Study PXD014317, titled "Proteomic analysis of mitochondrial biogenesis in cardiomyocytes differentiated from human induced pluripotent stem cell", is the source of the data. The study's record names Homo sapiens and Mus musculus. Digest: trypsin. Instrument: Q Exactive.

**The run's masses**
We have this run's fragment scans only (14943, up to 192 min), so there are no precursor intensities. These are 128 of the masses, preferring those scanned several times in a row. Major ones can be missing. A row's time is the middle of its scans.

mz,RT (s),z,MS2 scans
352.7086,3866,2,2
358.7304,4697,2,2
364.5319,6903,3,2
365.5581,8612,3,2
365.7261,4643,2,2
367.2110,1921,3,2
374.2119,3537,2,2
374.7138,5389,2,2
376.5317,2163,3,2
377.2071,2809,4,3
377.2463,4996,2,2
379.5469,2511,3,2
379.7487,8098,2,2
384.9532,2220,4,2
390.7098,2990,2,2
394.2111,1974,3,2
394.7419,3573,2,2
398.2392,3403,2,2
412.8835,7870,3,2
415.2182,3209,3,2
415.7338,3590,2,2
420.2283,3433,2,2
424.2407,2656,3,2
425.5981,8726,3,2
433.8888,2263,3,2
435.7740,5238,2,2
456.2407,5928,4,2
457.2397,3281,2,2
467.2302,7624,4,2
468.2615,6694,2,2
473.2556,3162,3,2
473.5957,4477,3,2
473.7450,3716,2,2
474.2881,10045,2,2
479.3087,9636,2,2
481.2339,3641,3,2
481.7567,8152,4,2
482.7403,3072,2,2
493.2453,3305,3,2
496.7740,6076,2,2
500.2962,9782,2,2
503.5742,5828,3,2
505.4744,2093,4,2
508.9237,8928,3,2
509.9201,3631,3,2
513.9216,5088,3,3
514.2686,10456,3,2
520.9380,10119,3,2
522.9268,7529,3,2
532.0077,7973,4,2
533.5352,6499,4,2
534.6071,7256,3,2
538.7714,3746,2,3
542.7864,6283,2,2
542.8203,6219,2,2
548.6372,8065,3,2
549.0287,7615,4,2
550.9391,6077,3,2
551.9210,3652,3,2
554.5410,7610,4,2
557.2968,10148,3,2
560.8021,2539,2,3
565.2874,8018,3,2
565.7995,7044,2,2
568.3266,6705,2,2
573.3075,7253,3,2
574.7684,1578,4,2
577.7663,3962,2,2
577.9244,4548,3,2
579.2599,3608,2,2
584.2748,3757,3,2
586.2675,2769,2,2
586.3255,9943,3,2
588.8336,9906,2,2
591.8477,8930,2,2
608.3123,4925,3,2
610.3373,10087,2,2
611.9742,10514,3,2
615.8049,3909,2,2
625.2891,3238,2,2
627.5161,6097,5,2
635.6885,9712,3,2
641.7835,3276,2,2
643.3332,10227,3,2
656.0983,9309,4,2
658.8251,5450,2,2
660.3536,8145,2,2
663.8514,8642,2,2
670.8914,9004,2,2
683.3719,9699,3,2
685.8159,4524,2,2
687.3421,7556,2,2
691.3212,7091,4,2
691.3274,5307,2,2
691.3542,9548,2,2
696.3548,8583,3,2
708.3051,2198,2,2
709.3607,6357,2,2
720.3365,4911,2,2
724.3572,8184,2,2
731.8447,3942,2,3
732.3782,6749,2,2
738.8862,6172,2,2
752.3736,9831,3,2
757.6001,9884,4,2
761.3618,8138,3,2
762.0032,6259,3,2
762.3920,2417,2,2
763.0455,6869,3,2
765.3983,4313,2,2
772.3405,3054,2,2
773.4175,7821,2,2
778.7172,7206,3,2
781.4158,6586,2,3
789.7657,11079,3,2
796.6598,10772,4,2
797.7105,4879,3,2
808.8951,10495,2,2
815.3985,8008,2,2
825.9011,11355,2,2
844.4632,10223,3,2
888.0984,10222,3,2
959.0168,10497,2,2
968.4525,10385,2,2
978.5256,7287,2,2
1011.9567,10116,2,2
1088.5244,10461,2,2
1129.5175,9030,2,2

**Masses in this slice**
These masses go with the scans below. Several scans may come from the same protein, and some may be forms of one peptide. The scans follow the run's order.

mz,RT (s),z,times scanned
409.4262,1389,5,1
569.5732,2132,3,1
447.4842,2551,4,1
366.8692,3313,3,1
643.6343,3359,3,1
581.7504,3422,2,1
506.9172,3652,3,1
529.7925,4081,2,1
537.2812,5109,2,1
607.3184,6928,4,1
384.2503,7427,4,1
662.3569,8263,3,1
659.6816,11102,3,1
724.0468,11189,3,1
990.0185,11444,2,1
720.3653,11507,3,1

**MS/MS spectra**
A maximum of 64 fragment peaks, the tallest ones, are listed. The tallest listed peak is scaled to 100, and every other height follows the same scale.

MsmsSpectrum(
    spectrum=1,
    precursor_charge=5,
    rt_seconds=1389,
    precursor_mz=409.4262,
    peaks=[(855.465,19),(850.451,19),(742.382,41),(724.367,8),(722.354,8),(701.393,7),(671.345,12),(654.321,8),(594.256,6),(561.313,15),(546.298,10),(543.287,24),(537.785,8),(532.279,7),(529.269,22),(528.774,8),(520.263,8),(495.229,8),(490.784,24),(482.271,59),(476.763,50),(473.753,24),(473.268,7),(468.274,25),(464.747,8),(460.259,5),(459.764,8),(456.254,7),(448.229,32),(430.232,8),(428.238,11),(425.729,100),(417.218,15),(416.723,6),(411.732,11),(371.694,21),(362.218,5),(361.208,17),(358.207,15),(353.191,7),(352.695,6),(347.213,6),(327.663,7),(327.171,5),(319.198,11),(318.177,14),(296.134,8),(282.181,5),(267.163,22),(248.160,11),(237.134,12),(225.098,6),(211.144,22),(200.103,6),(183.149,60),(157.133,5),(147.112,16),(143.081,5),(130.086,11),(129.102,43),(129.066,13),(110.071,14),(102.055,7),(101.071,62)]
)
What each peak is: 147.112 is y1 +K; 248.160 is y2 +T; 319.198 is y3 +A; 456.254 is y4 +H; 543.287 is y5 +S; 671.345 is y6 +Q; 742.382 is y7 +A; 371.694 is y7++; 855.465 is y8 +L; 428.238 is y8++; 476.763 is y9++ +P; 318.177 is y9+++; 129.102 is b2++ +KK; 361.208 is b7++; 850.451 is b8 +E; 425.729 is b8++; 482.271 is b9++ +I; 546.298 is b10++ +Q; 130.086 is y1-NH3; 654.321 is y6-NH3; 327.171 is y6-H2O++; 327.663 is y6-NH3++; 724.367 is y7-H2O; 532.279 is y10-NH3++; 352.695 is b7-NH3++; 416.723 is b8-H2O++; 417.218 is b8-NH3++; 473.268 is b9-H2O++; 473.753 is b9-NH3++; 537.785 is b10-NH3++; 143.081 is internal-AA; 183.149 is internal-PL-CO; 200.103 is internal-AQ; 211.144 is internal-PL; 225.098 is internal-SH; 282.181 is internal-PLA; 296.134 is internal-SHA; 101.071 is imm(Q); 102.055 is imm(E); 110.071 is imm(H)
Candidates, best first:
1. KKGQHAAEIQPLAQSHATK (confident)
Protein: Myoglobin (Mb, P04247)
Probably mixed in: VHGPGIQSGTTNKPNK (4+), giving 237.134 is b2; 358.207 is y3; 448.229 is b5; 561.313 is b6; 701.393 is y6

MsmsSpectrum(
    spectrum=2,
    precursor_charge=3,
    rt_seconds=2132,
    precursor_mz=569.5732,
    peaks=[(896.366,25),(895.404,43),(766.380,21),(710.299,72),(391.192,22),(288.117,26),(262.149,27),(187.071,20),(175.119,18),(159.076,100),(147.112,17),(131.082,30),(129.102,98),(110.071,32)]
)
What each peak is: 175.119 is y1 +R; 262.149 is y2 +S; 391.192 is y3 +E; 710.299 is y13++; 159.076 is b2 +TG; 288.117 is b3 +E; 131.082 is a2; 187.071 is internal-GE; 110.071 is imm(H)
Candidates, best first:
1. TGEADLSHTSSDDESR (fairly confident)
Protein: Obscurin (Obscn, A2AAJ9)

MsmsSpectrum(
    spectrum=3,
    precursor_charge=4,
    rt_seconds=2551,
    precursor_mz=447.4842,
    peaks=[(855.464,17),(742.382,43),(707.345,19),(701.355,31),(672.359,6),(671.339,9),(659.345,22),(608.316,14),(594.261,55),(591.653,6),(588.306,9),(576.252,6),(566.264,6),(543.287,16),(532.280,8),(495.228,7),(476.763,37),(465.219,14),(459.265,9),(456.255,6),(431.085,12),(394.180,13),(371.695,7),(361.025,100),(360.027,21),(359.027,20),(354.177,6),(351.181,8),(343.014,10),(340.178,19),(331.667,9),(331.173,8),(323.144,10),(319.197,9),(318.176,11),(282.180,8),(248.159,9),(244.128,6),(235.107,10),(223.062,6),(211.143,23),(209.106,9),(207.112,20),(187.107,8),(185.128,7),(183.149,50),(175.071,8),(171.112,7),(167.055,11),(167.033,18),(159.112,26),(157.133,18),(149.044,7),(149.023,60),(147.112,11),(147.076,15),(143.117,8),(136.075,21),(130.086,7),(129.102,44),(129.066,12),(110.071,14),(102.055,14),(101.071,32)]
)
Against scan 1, this peptide measures about 256.19 Da lighter. The peaks in common include scan 1's y4, y5, y6, y7, y7++, y8, y9++ and y9+++. Shifted by that mass, divided by the ion's charge: that scan's b8 to 594.261 (b6 here), b9++ to 354.177 (b7++ here).
What each peak is: 147.112 is y1 +K; 248.159 is y2 +T; 319.197 is y3 +A; 456.255 is y4 +H; 543.287 is y5 +S; 671.339 is y6 +Q; 742.382 is y7 +A; 371.695 is y7++; 855.464 is y8 +L; 476.763 is y9++ +P; 318.176 is y9+++; 323.144 is b3 +GQH; 394.180 is b4 +A; 465.219 is b5 +A; 594.261 is b6 +E; 707.345 is b7 +I; 354.177 is b7++; 129.102 is y1-H2O; 130.086 is y1-NH3; 532.280 is y10-NH3++; 576.252 is b6-H2O; 566.264 is a6; 282.180 is internal-PLA; 101.071 is imm(Q); 102.055 is imm(E); 110.071 is imm(H)
Candidates, best first:
1. GQHAAEIQPLAQSHATK (confident)
Protein: Myoglobin (Mb, P04247)

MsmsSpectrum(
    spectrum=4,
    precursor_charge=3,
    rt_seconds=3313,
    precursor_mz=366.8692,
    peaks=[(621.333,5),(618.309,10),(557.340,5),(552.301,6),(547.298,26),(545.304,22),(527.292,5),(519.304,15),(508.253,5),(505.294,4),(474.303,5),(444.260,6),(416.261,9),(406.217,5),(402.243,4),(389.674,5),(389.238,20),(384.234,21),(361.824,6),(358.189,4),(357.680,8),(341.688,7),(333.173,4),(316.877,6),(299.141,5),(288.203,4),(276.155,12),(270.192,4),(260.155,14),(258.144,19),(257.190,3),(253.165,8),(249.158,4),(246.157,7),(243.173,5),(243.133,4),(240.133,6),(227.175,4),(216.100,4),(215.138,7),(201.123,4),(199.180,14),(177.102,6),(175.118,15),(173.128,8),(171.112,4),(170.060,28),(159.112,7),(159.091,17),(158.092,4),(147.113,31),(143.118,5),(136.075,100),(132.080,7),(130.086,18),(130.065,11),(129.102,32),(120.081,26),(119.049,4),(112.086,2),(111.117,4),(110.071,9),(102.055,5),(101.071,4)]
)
What each peak is: 147.113 is y1 +K; 276.155 is y2 +E; 389.238 is y3 +L; 552.301 is y4 +Y; 358.189 is y5++ +Y; 270.192 is b2 +IR; 384.234 is b3 +N; 547.298 is b4 +Y; 129.102 is y1-H2O; 130.086 is y1-NH3; 258.144 is y2-H2O; 253.165 is b2-NH3; 519.304 is a4; 102.055 is imm(E); 112.086 is imm(R-NH3); 136.075 is imm(Y)
Candidates, best first:
1. IRNYYLEK (confident)
Protein: Titin (TTN, Q8WZ42, Homo sapiens)

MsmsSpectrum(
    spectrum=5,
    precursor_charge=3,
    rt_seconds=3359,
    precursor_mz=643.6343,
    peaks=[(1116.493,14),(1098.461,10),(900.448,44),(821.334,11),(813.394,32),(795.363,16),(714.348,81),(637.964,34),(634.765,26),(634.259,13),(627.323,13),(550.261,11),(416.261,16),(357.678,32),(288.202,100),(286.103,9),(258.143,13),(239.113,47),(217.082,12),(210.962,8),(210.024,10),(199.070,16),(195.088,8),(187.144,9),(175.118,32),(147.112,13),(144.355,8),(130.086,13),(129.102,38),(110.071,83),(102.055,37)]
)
What each peak is: 175.118 is y1 +R; 288.202 is y2 +I; 627.323 is y5 +SHD; 714.348 is y6 +S; 357.678 is y6++; 900.448 is y8 +SV; 239.113 is b2 +HT; 550.261 is b5-H2O; 795.363 is b8-H2O; 1098.461 is b11-H2O; 637.964 is precursor-NH3+++; 199.070 is internal-SE-H2O; 217.082 is internal-SE; 102.055 is imm(E); 110.071 is imm(H)
Candidates, best first:
1. HTLSESSASESVSSHDIR (fairly confident)
Protein: Serine/threonine/tyrosine-interacting-like protein 2 (Styxl2, Q148W8)

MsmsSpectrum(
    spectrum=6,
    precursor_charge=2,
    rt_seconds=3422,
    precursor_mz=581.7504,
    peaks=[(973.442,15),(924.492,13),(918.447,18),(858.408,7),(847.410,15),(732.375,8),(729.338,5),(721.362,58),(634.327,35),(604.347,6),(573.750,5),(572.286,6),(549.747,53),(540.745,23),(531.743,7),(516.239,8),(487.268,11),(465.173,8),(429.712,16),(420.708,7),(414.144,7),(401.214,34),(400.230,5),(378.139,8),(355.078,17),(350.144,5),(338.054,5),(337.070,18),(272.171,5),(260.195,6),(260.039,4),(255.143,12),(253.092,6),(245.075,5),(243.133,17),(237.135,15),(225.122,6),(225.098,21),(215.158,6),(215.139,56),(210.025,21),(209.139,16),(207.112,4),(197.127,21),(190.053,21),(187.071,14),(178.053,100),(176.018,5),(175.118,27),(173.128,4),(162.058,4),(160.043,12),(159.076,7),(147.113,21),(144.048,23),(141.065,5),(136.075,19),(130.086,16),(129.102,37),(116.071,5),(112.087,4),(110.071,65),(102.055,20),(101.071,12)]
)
What each peak is: 175.118 is y1 +R; 272.171 is y2 +P; 400.230 is y4 +GA; 634.327 is y6 +FS; 721.362 is y7 +S; 858.408 is y8 +H; 429.712 is y8++; 973.442 is y9 +D; 190.053 is b1 +[+42.0106]-M[+15.9949]; 255.143 is y2-NH3; 420.708 is y8-H2O++; 378.139 is b3-CH4SO; 465.173 is b4-CH4SO; 162.058 is a1; 414.144 is a3; 549.747 is precursor-CH4SO++; 110.071 is imm(H); 112.087 is imm(R-NH3)
Candidates, best first:
1. [+42.0106]-M[+15.9949]DHSFSGAPR (confident)
Protein: Obscurin (Obscn, A2AAJ9)

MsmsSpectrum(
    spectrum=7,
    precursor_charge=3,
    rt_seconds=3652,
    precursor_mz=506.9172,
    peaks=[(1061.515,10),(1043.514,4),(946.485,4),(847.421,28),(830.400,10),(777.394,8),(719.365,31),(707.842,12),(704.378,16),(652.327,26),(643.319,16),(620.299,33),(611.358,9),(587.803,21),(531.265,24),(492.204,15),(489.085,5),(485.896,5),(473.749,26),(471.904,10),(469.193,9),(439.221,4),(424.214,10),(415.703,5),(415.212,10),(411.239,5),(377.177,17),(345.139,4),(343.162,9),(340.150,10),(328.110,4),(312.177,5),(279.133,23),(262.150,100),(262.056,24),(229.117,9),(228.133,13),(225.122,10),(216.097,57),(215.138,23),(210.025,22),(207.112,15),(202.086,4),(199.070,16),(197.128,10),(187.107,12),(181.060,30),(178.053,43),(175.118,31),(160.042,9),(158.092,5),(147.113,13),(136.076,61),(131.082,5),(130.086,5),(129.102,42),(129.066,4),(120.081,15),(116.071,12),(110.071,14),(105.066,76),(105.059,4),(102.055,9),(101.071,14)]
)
What each peak is: 175.118 is y1 +R; 262.150 is y2 +S; 377.177 is y3 +D; 492.204 is y4 +D; 620.299 is y5 +K; 719.365 is y6 +V; 847.421 is y7 +Q; 424.214 is y7++; 946.485 is y8 +V; 473.749 is y8++; 1061.515 is y9 +D; 531.265 is y9++; 587.803 is y10++ +L; 652.327 is y11++ +E; 216.097 is b2 +SQ; 345.139 is b3 +E; 158.092 is y1-NH3; 830.400 is y7-NH3; 415.212 is y7-H2O++; 415.703 is y7-NH3++; 1043.514 is y9-H2O; 643.319 is y11-H2O++; 707.842 is y12-NH3++; 199.070 is b2-NH3; 328.110 is b3-NH3; 228.133 is internal-VQ; 229.117 is internal-LD; 343.162 is internal-DVQ; 101.071 is imm(Q); 102.055 is imm(E)
Candidates, best first:
1. SQELDVQVKDDSR (confident)
Protein: Extended synaptotagmin-1 (ESYT1, Q9BSJ8, Homo sapiens)

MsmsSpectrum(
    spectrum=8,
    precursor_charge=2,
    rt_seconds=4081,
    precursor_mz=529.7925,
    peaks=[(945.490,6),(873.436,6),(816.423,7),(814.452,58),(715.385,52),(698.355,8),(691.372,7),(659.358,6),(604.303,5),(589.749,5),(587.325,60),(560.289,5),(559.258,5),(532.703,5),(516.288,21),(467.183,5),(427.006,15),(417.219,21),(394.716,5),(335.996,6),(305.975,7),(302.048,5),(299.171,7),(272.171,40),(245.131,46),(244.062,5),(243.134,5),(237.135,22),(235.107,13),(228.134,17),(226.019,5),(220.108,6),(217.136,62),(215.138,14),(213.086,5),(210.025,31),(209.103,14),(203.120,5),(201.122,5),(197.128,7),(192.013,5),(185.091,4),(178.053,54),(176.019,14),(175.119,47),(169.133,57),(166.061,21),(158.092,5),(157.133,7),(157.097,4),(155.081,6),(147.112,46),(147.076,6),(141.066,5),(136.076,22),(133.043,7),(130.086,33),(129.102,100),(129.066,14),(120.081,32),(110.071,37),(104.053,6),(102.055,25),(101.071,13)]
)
What each peak is: 175.119 is y1 +R; 417.219 is y3 +NQ; 516.288 is y4 +V; 587.325 is y5 +A; 715.385 is y6 +Q; 814.452 is y7 +V; 945.490 is y8 +M; 245.131 is b2 +LM; 158.092 is y1-NH3; 698.355 is y6-NH3; 217.136 is a2; 299.171 is internal-VQA; 101.071 is imm(Q); 104.053 is imm(M)
Candidates, best first:
1. LMVQAVNQR (confident)
Protein: Palladin (Palld, Q9ET54)

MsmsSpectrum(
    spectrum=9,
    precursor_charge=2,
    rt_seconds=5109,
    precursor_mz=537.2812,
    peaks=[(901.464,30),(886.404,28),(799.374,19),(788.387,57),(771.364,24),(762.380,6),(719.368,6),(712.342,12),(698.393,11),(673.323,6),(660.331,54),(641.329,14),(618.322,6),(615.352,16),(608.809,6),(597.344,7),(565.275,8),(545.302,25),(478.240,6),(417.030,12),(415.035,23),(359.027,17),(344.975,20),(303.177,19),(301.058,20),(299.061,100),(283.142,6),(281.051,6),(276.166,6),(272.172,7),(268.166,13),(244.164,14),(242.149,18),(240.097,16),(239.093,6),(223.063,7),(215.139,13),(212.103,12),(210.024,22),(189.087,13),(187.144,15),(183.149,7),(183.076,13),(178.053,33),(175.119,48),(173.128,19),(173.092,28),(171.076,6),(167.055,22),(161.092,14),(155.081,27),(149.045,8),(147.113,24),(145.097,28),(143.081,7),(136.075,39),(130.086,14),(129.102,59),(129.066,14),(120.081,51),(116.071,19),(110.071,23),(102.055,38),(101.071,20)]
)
What each peak is: 175.119 is y1 +R; 303.177 is y2 +Q; 545.302 is y4 +LE; 660.331 is y5 +D; 788.387 is y6 +Q; 901.464 is y7 +L; 173.092 is b2 +AT; 771.364 is y6-NH3; 155.081 is b2-H2O; 268.166 is b3-H2O; 145.097 is a2; 101.071 is imm(Q); 102.055 is imm(E)
Candidates, best first:
1. ATLQDLEQR (confident)
Protein: Dystrophin (Dmd, P11531)

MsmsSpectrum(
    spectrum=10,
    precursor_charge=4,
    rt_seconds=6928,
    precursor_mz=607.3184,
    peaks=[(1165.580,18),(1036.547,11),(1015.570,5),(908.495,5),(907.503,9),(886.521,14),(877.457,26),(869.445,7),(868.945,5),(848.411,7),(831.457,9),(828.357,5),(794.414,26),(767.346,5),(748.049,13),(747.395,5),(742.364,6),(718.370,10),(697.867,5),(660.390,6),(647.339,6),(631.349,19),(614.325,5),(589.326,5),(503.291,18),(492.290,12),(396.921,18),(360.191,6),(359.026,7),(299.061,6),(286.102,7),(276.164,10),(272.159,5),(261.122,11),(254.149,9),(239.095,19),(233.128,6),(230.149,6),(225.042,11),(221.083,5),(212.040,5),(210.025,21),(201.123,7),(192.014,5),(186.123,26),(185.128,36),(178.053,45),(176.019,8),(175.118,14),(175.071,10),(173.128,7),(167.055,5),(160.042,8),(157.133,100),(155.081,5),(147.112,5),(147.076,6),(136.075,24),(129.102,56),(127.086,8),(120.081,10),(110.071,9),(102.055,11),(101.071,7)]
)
What each peak is: 175.118 is y1 +R; 276.164 is y2 +T; 503.291 is y4 +NL; 631.349 is y5 +Q; 794.414 is y6 +Y; 907.503 is y7 +L; 1036.547 is y8 +E; 1165.580 is y9 +E; 647.339 is y10++ +K; 697.867 is y11++ +T; 747.395 is y12++ +V; 877.457 is y14++ +PY; 748.049 is y19+++; 185.128 is b2 +AL; 272.159 is b3 +S; 186.123 is y3-H2O++; 614.325 is y5-NH3; 868.945 is y14-NH3++; 254.149 is b3-H2O; 157.133 is a2; 147.076 is internal-SS-CO; 173.128 is internal-LS-CO; 175.071 is internal-SS; 201.123 is internal-LS; 230.149 is internal-TK; 233.128 is internal-PY-CO; 261.122 is internal-PY; 360.191 is internal-PYV; 718.370 is internal-PYVTKE; 101.071 is imm(Q); 102.055 is imm(E); 136.075 is imm(Y); 869.445 is y14-NH3++ isotope
Candidates, best first:
1. ALSSEGKPYVTKEELYQNLTR (confident)
Protein: Spectrin alpha chain, non-erythrocytic 1 (Sptan1, P16546)

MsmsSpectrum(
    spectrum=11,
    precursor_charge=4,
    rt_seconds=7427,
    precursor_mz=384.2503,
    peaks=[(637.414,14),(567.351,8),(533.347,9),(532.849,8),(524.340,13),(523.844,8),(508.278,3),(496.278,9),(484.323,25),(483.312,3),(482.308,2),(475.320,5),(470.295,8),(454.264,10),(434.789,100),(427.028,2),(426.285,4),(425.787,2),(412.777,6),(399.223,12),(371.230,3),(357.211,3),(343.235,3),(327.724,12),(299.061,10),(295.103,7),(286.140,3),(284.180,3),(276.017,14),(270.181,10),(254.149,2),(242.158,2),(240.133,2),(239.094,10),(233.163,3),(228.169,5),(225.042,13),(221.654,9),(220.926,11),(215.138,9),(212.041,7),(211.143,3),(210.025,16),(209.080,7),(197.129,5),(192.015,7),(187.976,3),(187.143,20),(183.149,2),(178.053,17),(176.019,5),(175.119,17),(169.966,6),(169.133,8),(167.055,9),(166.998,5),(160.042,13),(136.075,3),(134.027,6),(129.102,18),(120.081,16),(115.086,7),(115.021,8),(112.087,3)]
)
What each peak is: 175.119 is y1 +R; 327.724 is y5++; 434.789 is y7++ +TL; 484.323 is y8++ +V; 532.849 is y9++ +P; 228.169 is b2 +VK; 357.211 is b3 +E; 470.295 is b4 +L; 567.351 is b5 +P; 284.180 is b5++; 637.414 is y5-NH3; 425.787 is y7-H2O++; 475.320 is y8-H2O++; 523.844 is y9-H2O++; 211.143 is b2-NH3; 169.133 is internal-PV-CO; 187.143 is internal-TL-CO; 197.129 is internal-PV; 215.138 is internal-TL; 371.230 is internal-KEL; 524.340 is internal-PVTLL; 112.087 is imm(R-NH3); 533.347 is y9++ isotope
Candidates, best first:
1. VKELPVTLLRPLR (confident)
Protein: Obscurin (Obscn, A2AAJ9)

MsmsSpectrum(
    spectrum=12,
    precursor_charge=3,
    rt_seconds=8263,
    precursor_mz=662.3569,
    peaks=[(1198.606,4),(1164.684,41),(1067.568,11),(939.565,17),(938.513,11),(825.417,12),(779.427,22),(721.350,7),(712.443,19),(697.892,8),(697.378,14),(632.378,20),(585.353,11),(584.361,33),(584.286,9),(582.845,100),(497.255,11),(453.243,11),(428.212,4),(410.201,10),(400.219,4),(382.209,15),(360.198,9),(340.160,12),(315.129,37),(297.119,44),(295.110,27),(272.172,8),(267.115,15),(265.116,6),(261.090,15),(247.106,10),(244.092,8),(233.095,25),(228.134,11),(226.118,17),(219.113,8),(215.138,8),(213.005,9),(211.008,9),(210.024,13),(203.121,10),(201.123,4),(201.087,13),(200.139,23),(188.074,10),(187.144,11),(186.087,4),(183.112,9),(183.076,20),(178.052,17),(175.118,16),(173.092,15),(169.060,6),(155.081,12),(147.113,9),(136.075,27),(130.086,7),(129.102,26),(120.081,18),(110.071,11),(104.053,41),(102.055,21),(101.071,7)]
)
What each peak is: 175.118 is y1 +R; 712.443 is y6; 939.565 is y8 +NI; 1164.684 is y10 +PQ; 582.845 is y10++; 632.378 is y11++ +V; 697.892 is y12++ +M; 779.427 is y13++ +Y; 201.087 is b2 +EA; 315.129 is b3 +N; 428.212 is b4 +I; 183.076 is b2-H2O; 297.119 is b3-H2O; 410.201 is b4-H2O; 102.055 is a1; 173.092 is a2; 400.219 is a4; 186.087 is internal-AN; 200.139 is internal-NI-CO; 226.118 is internal-PQ; 228.134 is internal-NI; 267.115 is internal-YM-CO; 295.110 is internal-YM; 340.160 is internal-PQN; 453.243 is internal-PQNI; 101.071 is imm(Q); 104.053 is imm(M); 136.075 is imm(Y)
Candidates, best first:
1. EANIYMVPQNIKPALQR (confident)
Protein: Dysferlin (DYSF, O75923, Homo sapiens)

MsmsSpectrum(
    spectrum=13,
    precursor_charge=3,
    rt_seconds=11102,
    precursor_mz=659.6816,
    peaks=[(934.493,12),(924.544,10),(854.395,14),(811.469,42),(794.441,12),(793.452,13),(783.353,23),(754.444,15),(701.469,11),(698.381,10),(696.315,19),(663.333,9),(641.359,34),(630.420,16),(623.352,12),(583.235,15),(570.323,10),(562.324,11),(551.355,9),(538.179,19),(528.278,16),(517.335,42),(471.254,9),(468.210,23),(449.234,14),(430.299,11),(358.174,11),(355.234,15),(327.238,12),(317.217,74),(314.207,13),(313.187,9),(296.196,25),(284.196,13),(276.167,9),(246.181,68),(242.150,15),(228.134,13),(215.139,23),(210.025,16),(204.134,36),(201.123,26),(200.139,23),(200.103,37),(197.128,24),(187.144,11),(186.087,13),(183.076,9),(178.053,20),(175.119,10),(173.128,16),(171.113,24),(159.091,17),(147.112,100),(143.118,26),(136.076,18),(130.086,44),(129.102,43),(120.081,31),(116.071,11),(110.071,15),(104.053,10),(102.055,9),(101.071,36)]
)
What each peak is: 147.112 is y1 +K; 246.181 is y2 +V; 317.217 is y3 +A; 468.210 is y4 +C[+47.9847]; 583.235 is y5 +D; 696.315 is y6 +L; 783.353 is y7 +S; 854.395 is y8 +A; 171.113 is b2 +IG; 284.196 is b3 +I; 355.234 is b4 +A; 570.323 is b6 +SQ; 641.359 is b7 +A; 754.444 is b8 +L; 811.469 is b9 +G; 924.544 is b10 +I; 129.102 is y1-H2O; 130.086 is y1-NH3; 623.352 is b7-H2O; 793.452 is b9-H2O; 794.441 is b9-NH3; 143.118 is a2; 327.238 is a4; 173.128 is internal-SL-CO; 200.103 is internal-QA; 201.123 is internal-SL; 242.150 is internal-GIA; 313.187 is internal-QAL; 358.174 is internal-ASQA; 101.071 is imm(Q)
Candidates, best first:
1. IGIASQALGIAQASLDC[+47.9847]AVK (fairly confident)
Protein: Short-chain specific acyl-CoA dehydrogenase, mitochondrial (Acads, Q07417)

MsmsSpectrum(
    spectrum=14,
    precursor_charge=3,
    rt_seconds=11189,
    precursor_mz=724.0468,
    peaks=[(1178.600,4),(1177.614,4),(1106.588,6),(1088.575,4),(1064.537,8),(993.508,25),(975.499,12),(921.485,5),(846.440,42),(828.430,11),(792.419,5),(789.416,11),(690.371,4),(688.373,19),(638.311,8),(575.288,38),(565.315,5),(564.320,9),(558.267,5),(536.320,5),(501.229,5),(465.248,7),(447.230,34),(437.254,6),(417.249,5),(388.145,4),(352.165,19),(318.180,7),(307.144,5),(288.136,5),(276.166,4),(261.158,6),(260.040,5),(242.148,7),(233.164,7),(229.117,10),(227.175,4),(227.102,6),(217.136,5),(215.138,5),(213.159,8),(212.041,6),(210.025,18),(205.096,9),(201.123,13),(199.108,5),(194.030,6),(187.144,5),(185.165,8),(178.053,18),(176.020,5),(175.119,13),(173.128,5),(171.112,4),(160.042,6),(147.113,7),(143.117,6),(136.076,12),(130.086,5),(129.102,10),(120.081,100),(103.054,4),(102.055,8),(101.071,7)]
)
What each peak is: 175.119 is y1 +R; 276.166 is y2 +T; 447.230 is y4 +GN; 575.288 is y5 +Q; 688.373 is y6 +L; 789.416 is y7 +T; 846.440 is y8 +G; 1106.588 is y10 +LF; 205.096 is b2 +FG; 352.165 is b3 +F; 465.248 is b4 +I; 564.320 is b5 +V; 792.419 is b7 +ID; 993.508 is b10 +GSG; 1064.537 is b11 +A; 1177.614 is b12 +L; 558.267 is y5-NH3; 828.430 is y8-H2O; 1088.575 is y10-H2O; 975.499 is b10-H2O; 437.254 is a4; 536.320 is a5; 185.165 is internal-IV-CO; 187.144 is internal-TL-CO; 201.123 is internal-ID-CO; 213.159 is internal-IV; 215.138 is internal-TL; 229.117 is internal-ID; 233.164 is internal-FI-CO; 242.148 is internal-LQ; 261.158 is internal-FI; 318.180 is internal-GFI; 417.249 is internal-GFIV; 101.071 is imm(Q); 120.081 is imm(F)
Candidates, best first:
1. FGFIVIDGSGALFGTLQGNTR (confident)
Protein: Eukaryotic peptide chain release factor subunit 1 (Etf1, Q8BWY3)

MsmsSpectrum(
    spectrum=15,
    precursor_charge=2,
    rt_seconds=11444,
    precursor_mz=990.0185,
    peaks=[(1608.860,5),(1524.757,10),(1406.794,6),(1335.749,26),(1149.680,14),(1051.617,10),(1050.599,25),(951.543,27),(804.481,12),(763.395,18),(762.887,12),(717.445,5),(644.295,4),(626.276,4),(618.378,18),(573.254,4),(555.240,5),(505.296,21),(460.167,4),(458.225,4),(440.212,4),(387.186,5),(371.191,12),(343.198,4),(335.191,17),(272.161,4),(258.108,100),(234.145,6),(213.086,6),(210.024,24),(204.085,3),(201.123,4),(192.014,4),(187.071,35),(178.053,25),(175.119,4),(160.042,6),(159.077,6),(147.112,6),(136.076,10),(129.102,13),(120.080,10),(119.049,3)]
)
What each peak is: 147.112 is y1 +K; 234.145 is y2 +S; 335.191 is y3 +T; 505.296 is y5 +GL; 618.378 is y6 +L; 717.445 is y7 +V; 804.481 is y8 +S; 951.543 is y9 +F; 1050.599 is y10 +V; 1149.680 is y11 +V; 1335.749 is y13 +GE; 1406.794 is y14 +A; 1608.860 is y16 +SD; 187.071 is b2 +DA; 258.108 is b3 +A; 371.191 is b4 +L; 458.225 is b5 +S; 573.254 is b6 +D; 644.295 is b7 +A; 129.102 is y1-H2O; 440.212 is b5-H2O; 555.240 is b6-H2O; 626.276 is b7-H2O; 159.077 is a2; 343.198 is a4; 201.123 is internal-LS; 272.161 is internal-ALS; 387.186 is internal-ALSD; 120.080 is imm(F)
Candidates, best first:
1. DAALSDAGEVVFSVLGLTSK (confident)
Protein: Obscurin (Obscn, A2AAJ9)

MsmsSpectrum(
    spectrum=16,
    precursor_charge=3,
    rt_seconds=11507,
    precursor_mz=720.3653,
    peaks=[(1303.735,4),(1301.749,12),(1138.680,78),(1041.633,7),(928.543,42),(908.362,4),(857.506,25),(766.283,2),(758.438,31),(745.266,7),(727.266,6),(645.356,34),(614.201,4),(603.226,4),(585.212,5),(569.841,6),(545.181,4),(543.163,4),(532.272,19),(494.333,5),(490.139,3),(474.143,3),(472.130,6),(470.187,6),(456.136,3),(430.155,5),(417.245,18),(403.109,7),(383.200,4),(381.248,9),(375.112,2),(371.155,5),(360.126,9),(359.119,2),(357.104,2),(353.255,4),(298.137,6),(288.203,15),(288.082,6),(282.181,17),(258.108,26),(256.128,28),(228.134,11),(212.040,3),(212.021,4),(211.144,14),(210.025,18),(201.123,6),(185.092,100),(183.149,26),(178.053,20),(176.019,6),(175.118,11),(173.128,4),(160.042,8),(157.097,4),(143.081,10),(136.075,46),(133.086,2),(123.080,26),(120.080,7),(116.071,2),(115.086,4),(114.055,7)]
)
What each peak is: 175.118 is y1 +R; 288.203 is y2 +L; 417.245 is y3 +E; 532.272 is y4 +D; 645.356 is y5 +I; 758.438 is y6 +L; 857.506 is y7 +V; 928.543 is y8 +A; 1041.633 is y9 +I; 1138.680 is y10 +P; 569.841 is y10++; 1301.749 is y11 +Y; 114.055 is b1 +[+42.0106]-A; 185.092 is b2 +A; 256.128 is b3 +A; 371.155 is b4 +D; 745.266 is b8; 157.097 is a2; 228.134 is a3; 115.086 is internal-AA-CO; 143.081 is internal-AA; 173.128 is internal-SL-CO; 183.149 is internal-PI-CO; 201.123 is internal-SL; 211.144 is internal-PI; 258.108 is internal-AAD; 282.181 is internal-PIA; 288.082 is internal-DGD; 359.119 is internal-ADGD; 375.112 is internal-GDDS; 381.248 is internal-PIAV; 403.109 is internal-DGDD; 494.333 is internal-PIAVL; 136.075 is imm(Y)
Candidates, best first:
1. [+42.0106]-AAADGDDSLYPIAVLIDELR (confident)
Protein: Serine/threonine-protein phosphatase 2A 65 kDa regulatory subunit A alpha isoform (Ppp2r1a, Q76MZ3)

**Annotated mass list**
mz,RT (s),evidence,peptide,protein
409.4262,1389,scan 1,KKGQHAAEIQPLAQSHATK,Mb
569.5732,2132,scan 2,TGEADLSHTSSDDESR,Obscn
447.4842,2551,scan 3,GQHAAEIQPLAQSHATK,Mb
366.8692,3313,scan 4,IRNYYLEK,TTN
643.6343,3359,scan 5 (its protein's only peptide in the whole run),HTLSESSASESVSSHDIR,Styxl2 (rests on one peptide)
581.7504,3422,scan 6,[+42.0106]-M[+15.9949]DHSFSGAPR,Obscn
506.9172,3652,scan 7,SQELDVQVKDDSR,ESYT1
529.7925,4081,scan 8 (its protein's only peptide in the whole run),LMVQAVNQR,Palld (rests on one peptide)
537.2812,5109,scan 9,ATLQDLEQR,Dmd
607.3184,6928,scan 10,ALSSEGKPYVTKEELYQNLTR,Sptan1
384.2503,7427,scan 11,VKELPVTLLRPLR,Obscn
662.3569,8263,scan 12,EANIYMVPQNIKPALQR,DYSF
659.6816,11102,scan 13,IGIASQALGIAQASLDC[+47.9847]AVK,Acads
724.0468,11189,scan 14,FGFIVIDGSGALFGTLQGNTR,Etf1
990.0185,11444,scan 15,DAALSDAGEVVFSVLGLTSK,Obscn
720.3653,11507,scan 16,[+42.0106]-AAADGDDSLYPIAVLIDELR,Ppp2r1a

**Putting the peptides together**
- Scans 1 and 3: 2 peptides of Myoglobin (Mb, P04247). These scans cover residues 79-97 of its 154 residues.
- Scans 2, 6, 11 and 15: 4 peptides of Obscurin (Obscn, A2AAJ9). These scans cover residues 1-10, 2717-2729, 3230-3249 and 5744-5759 of its 8886 residues.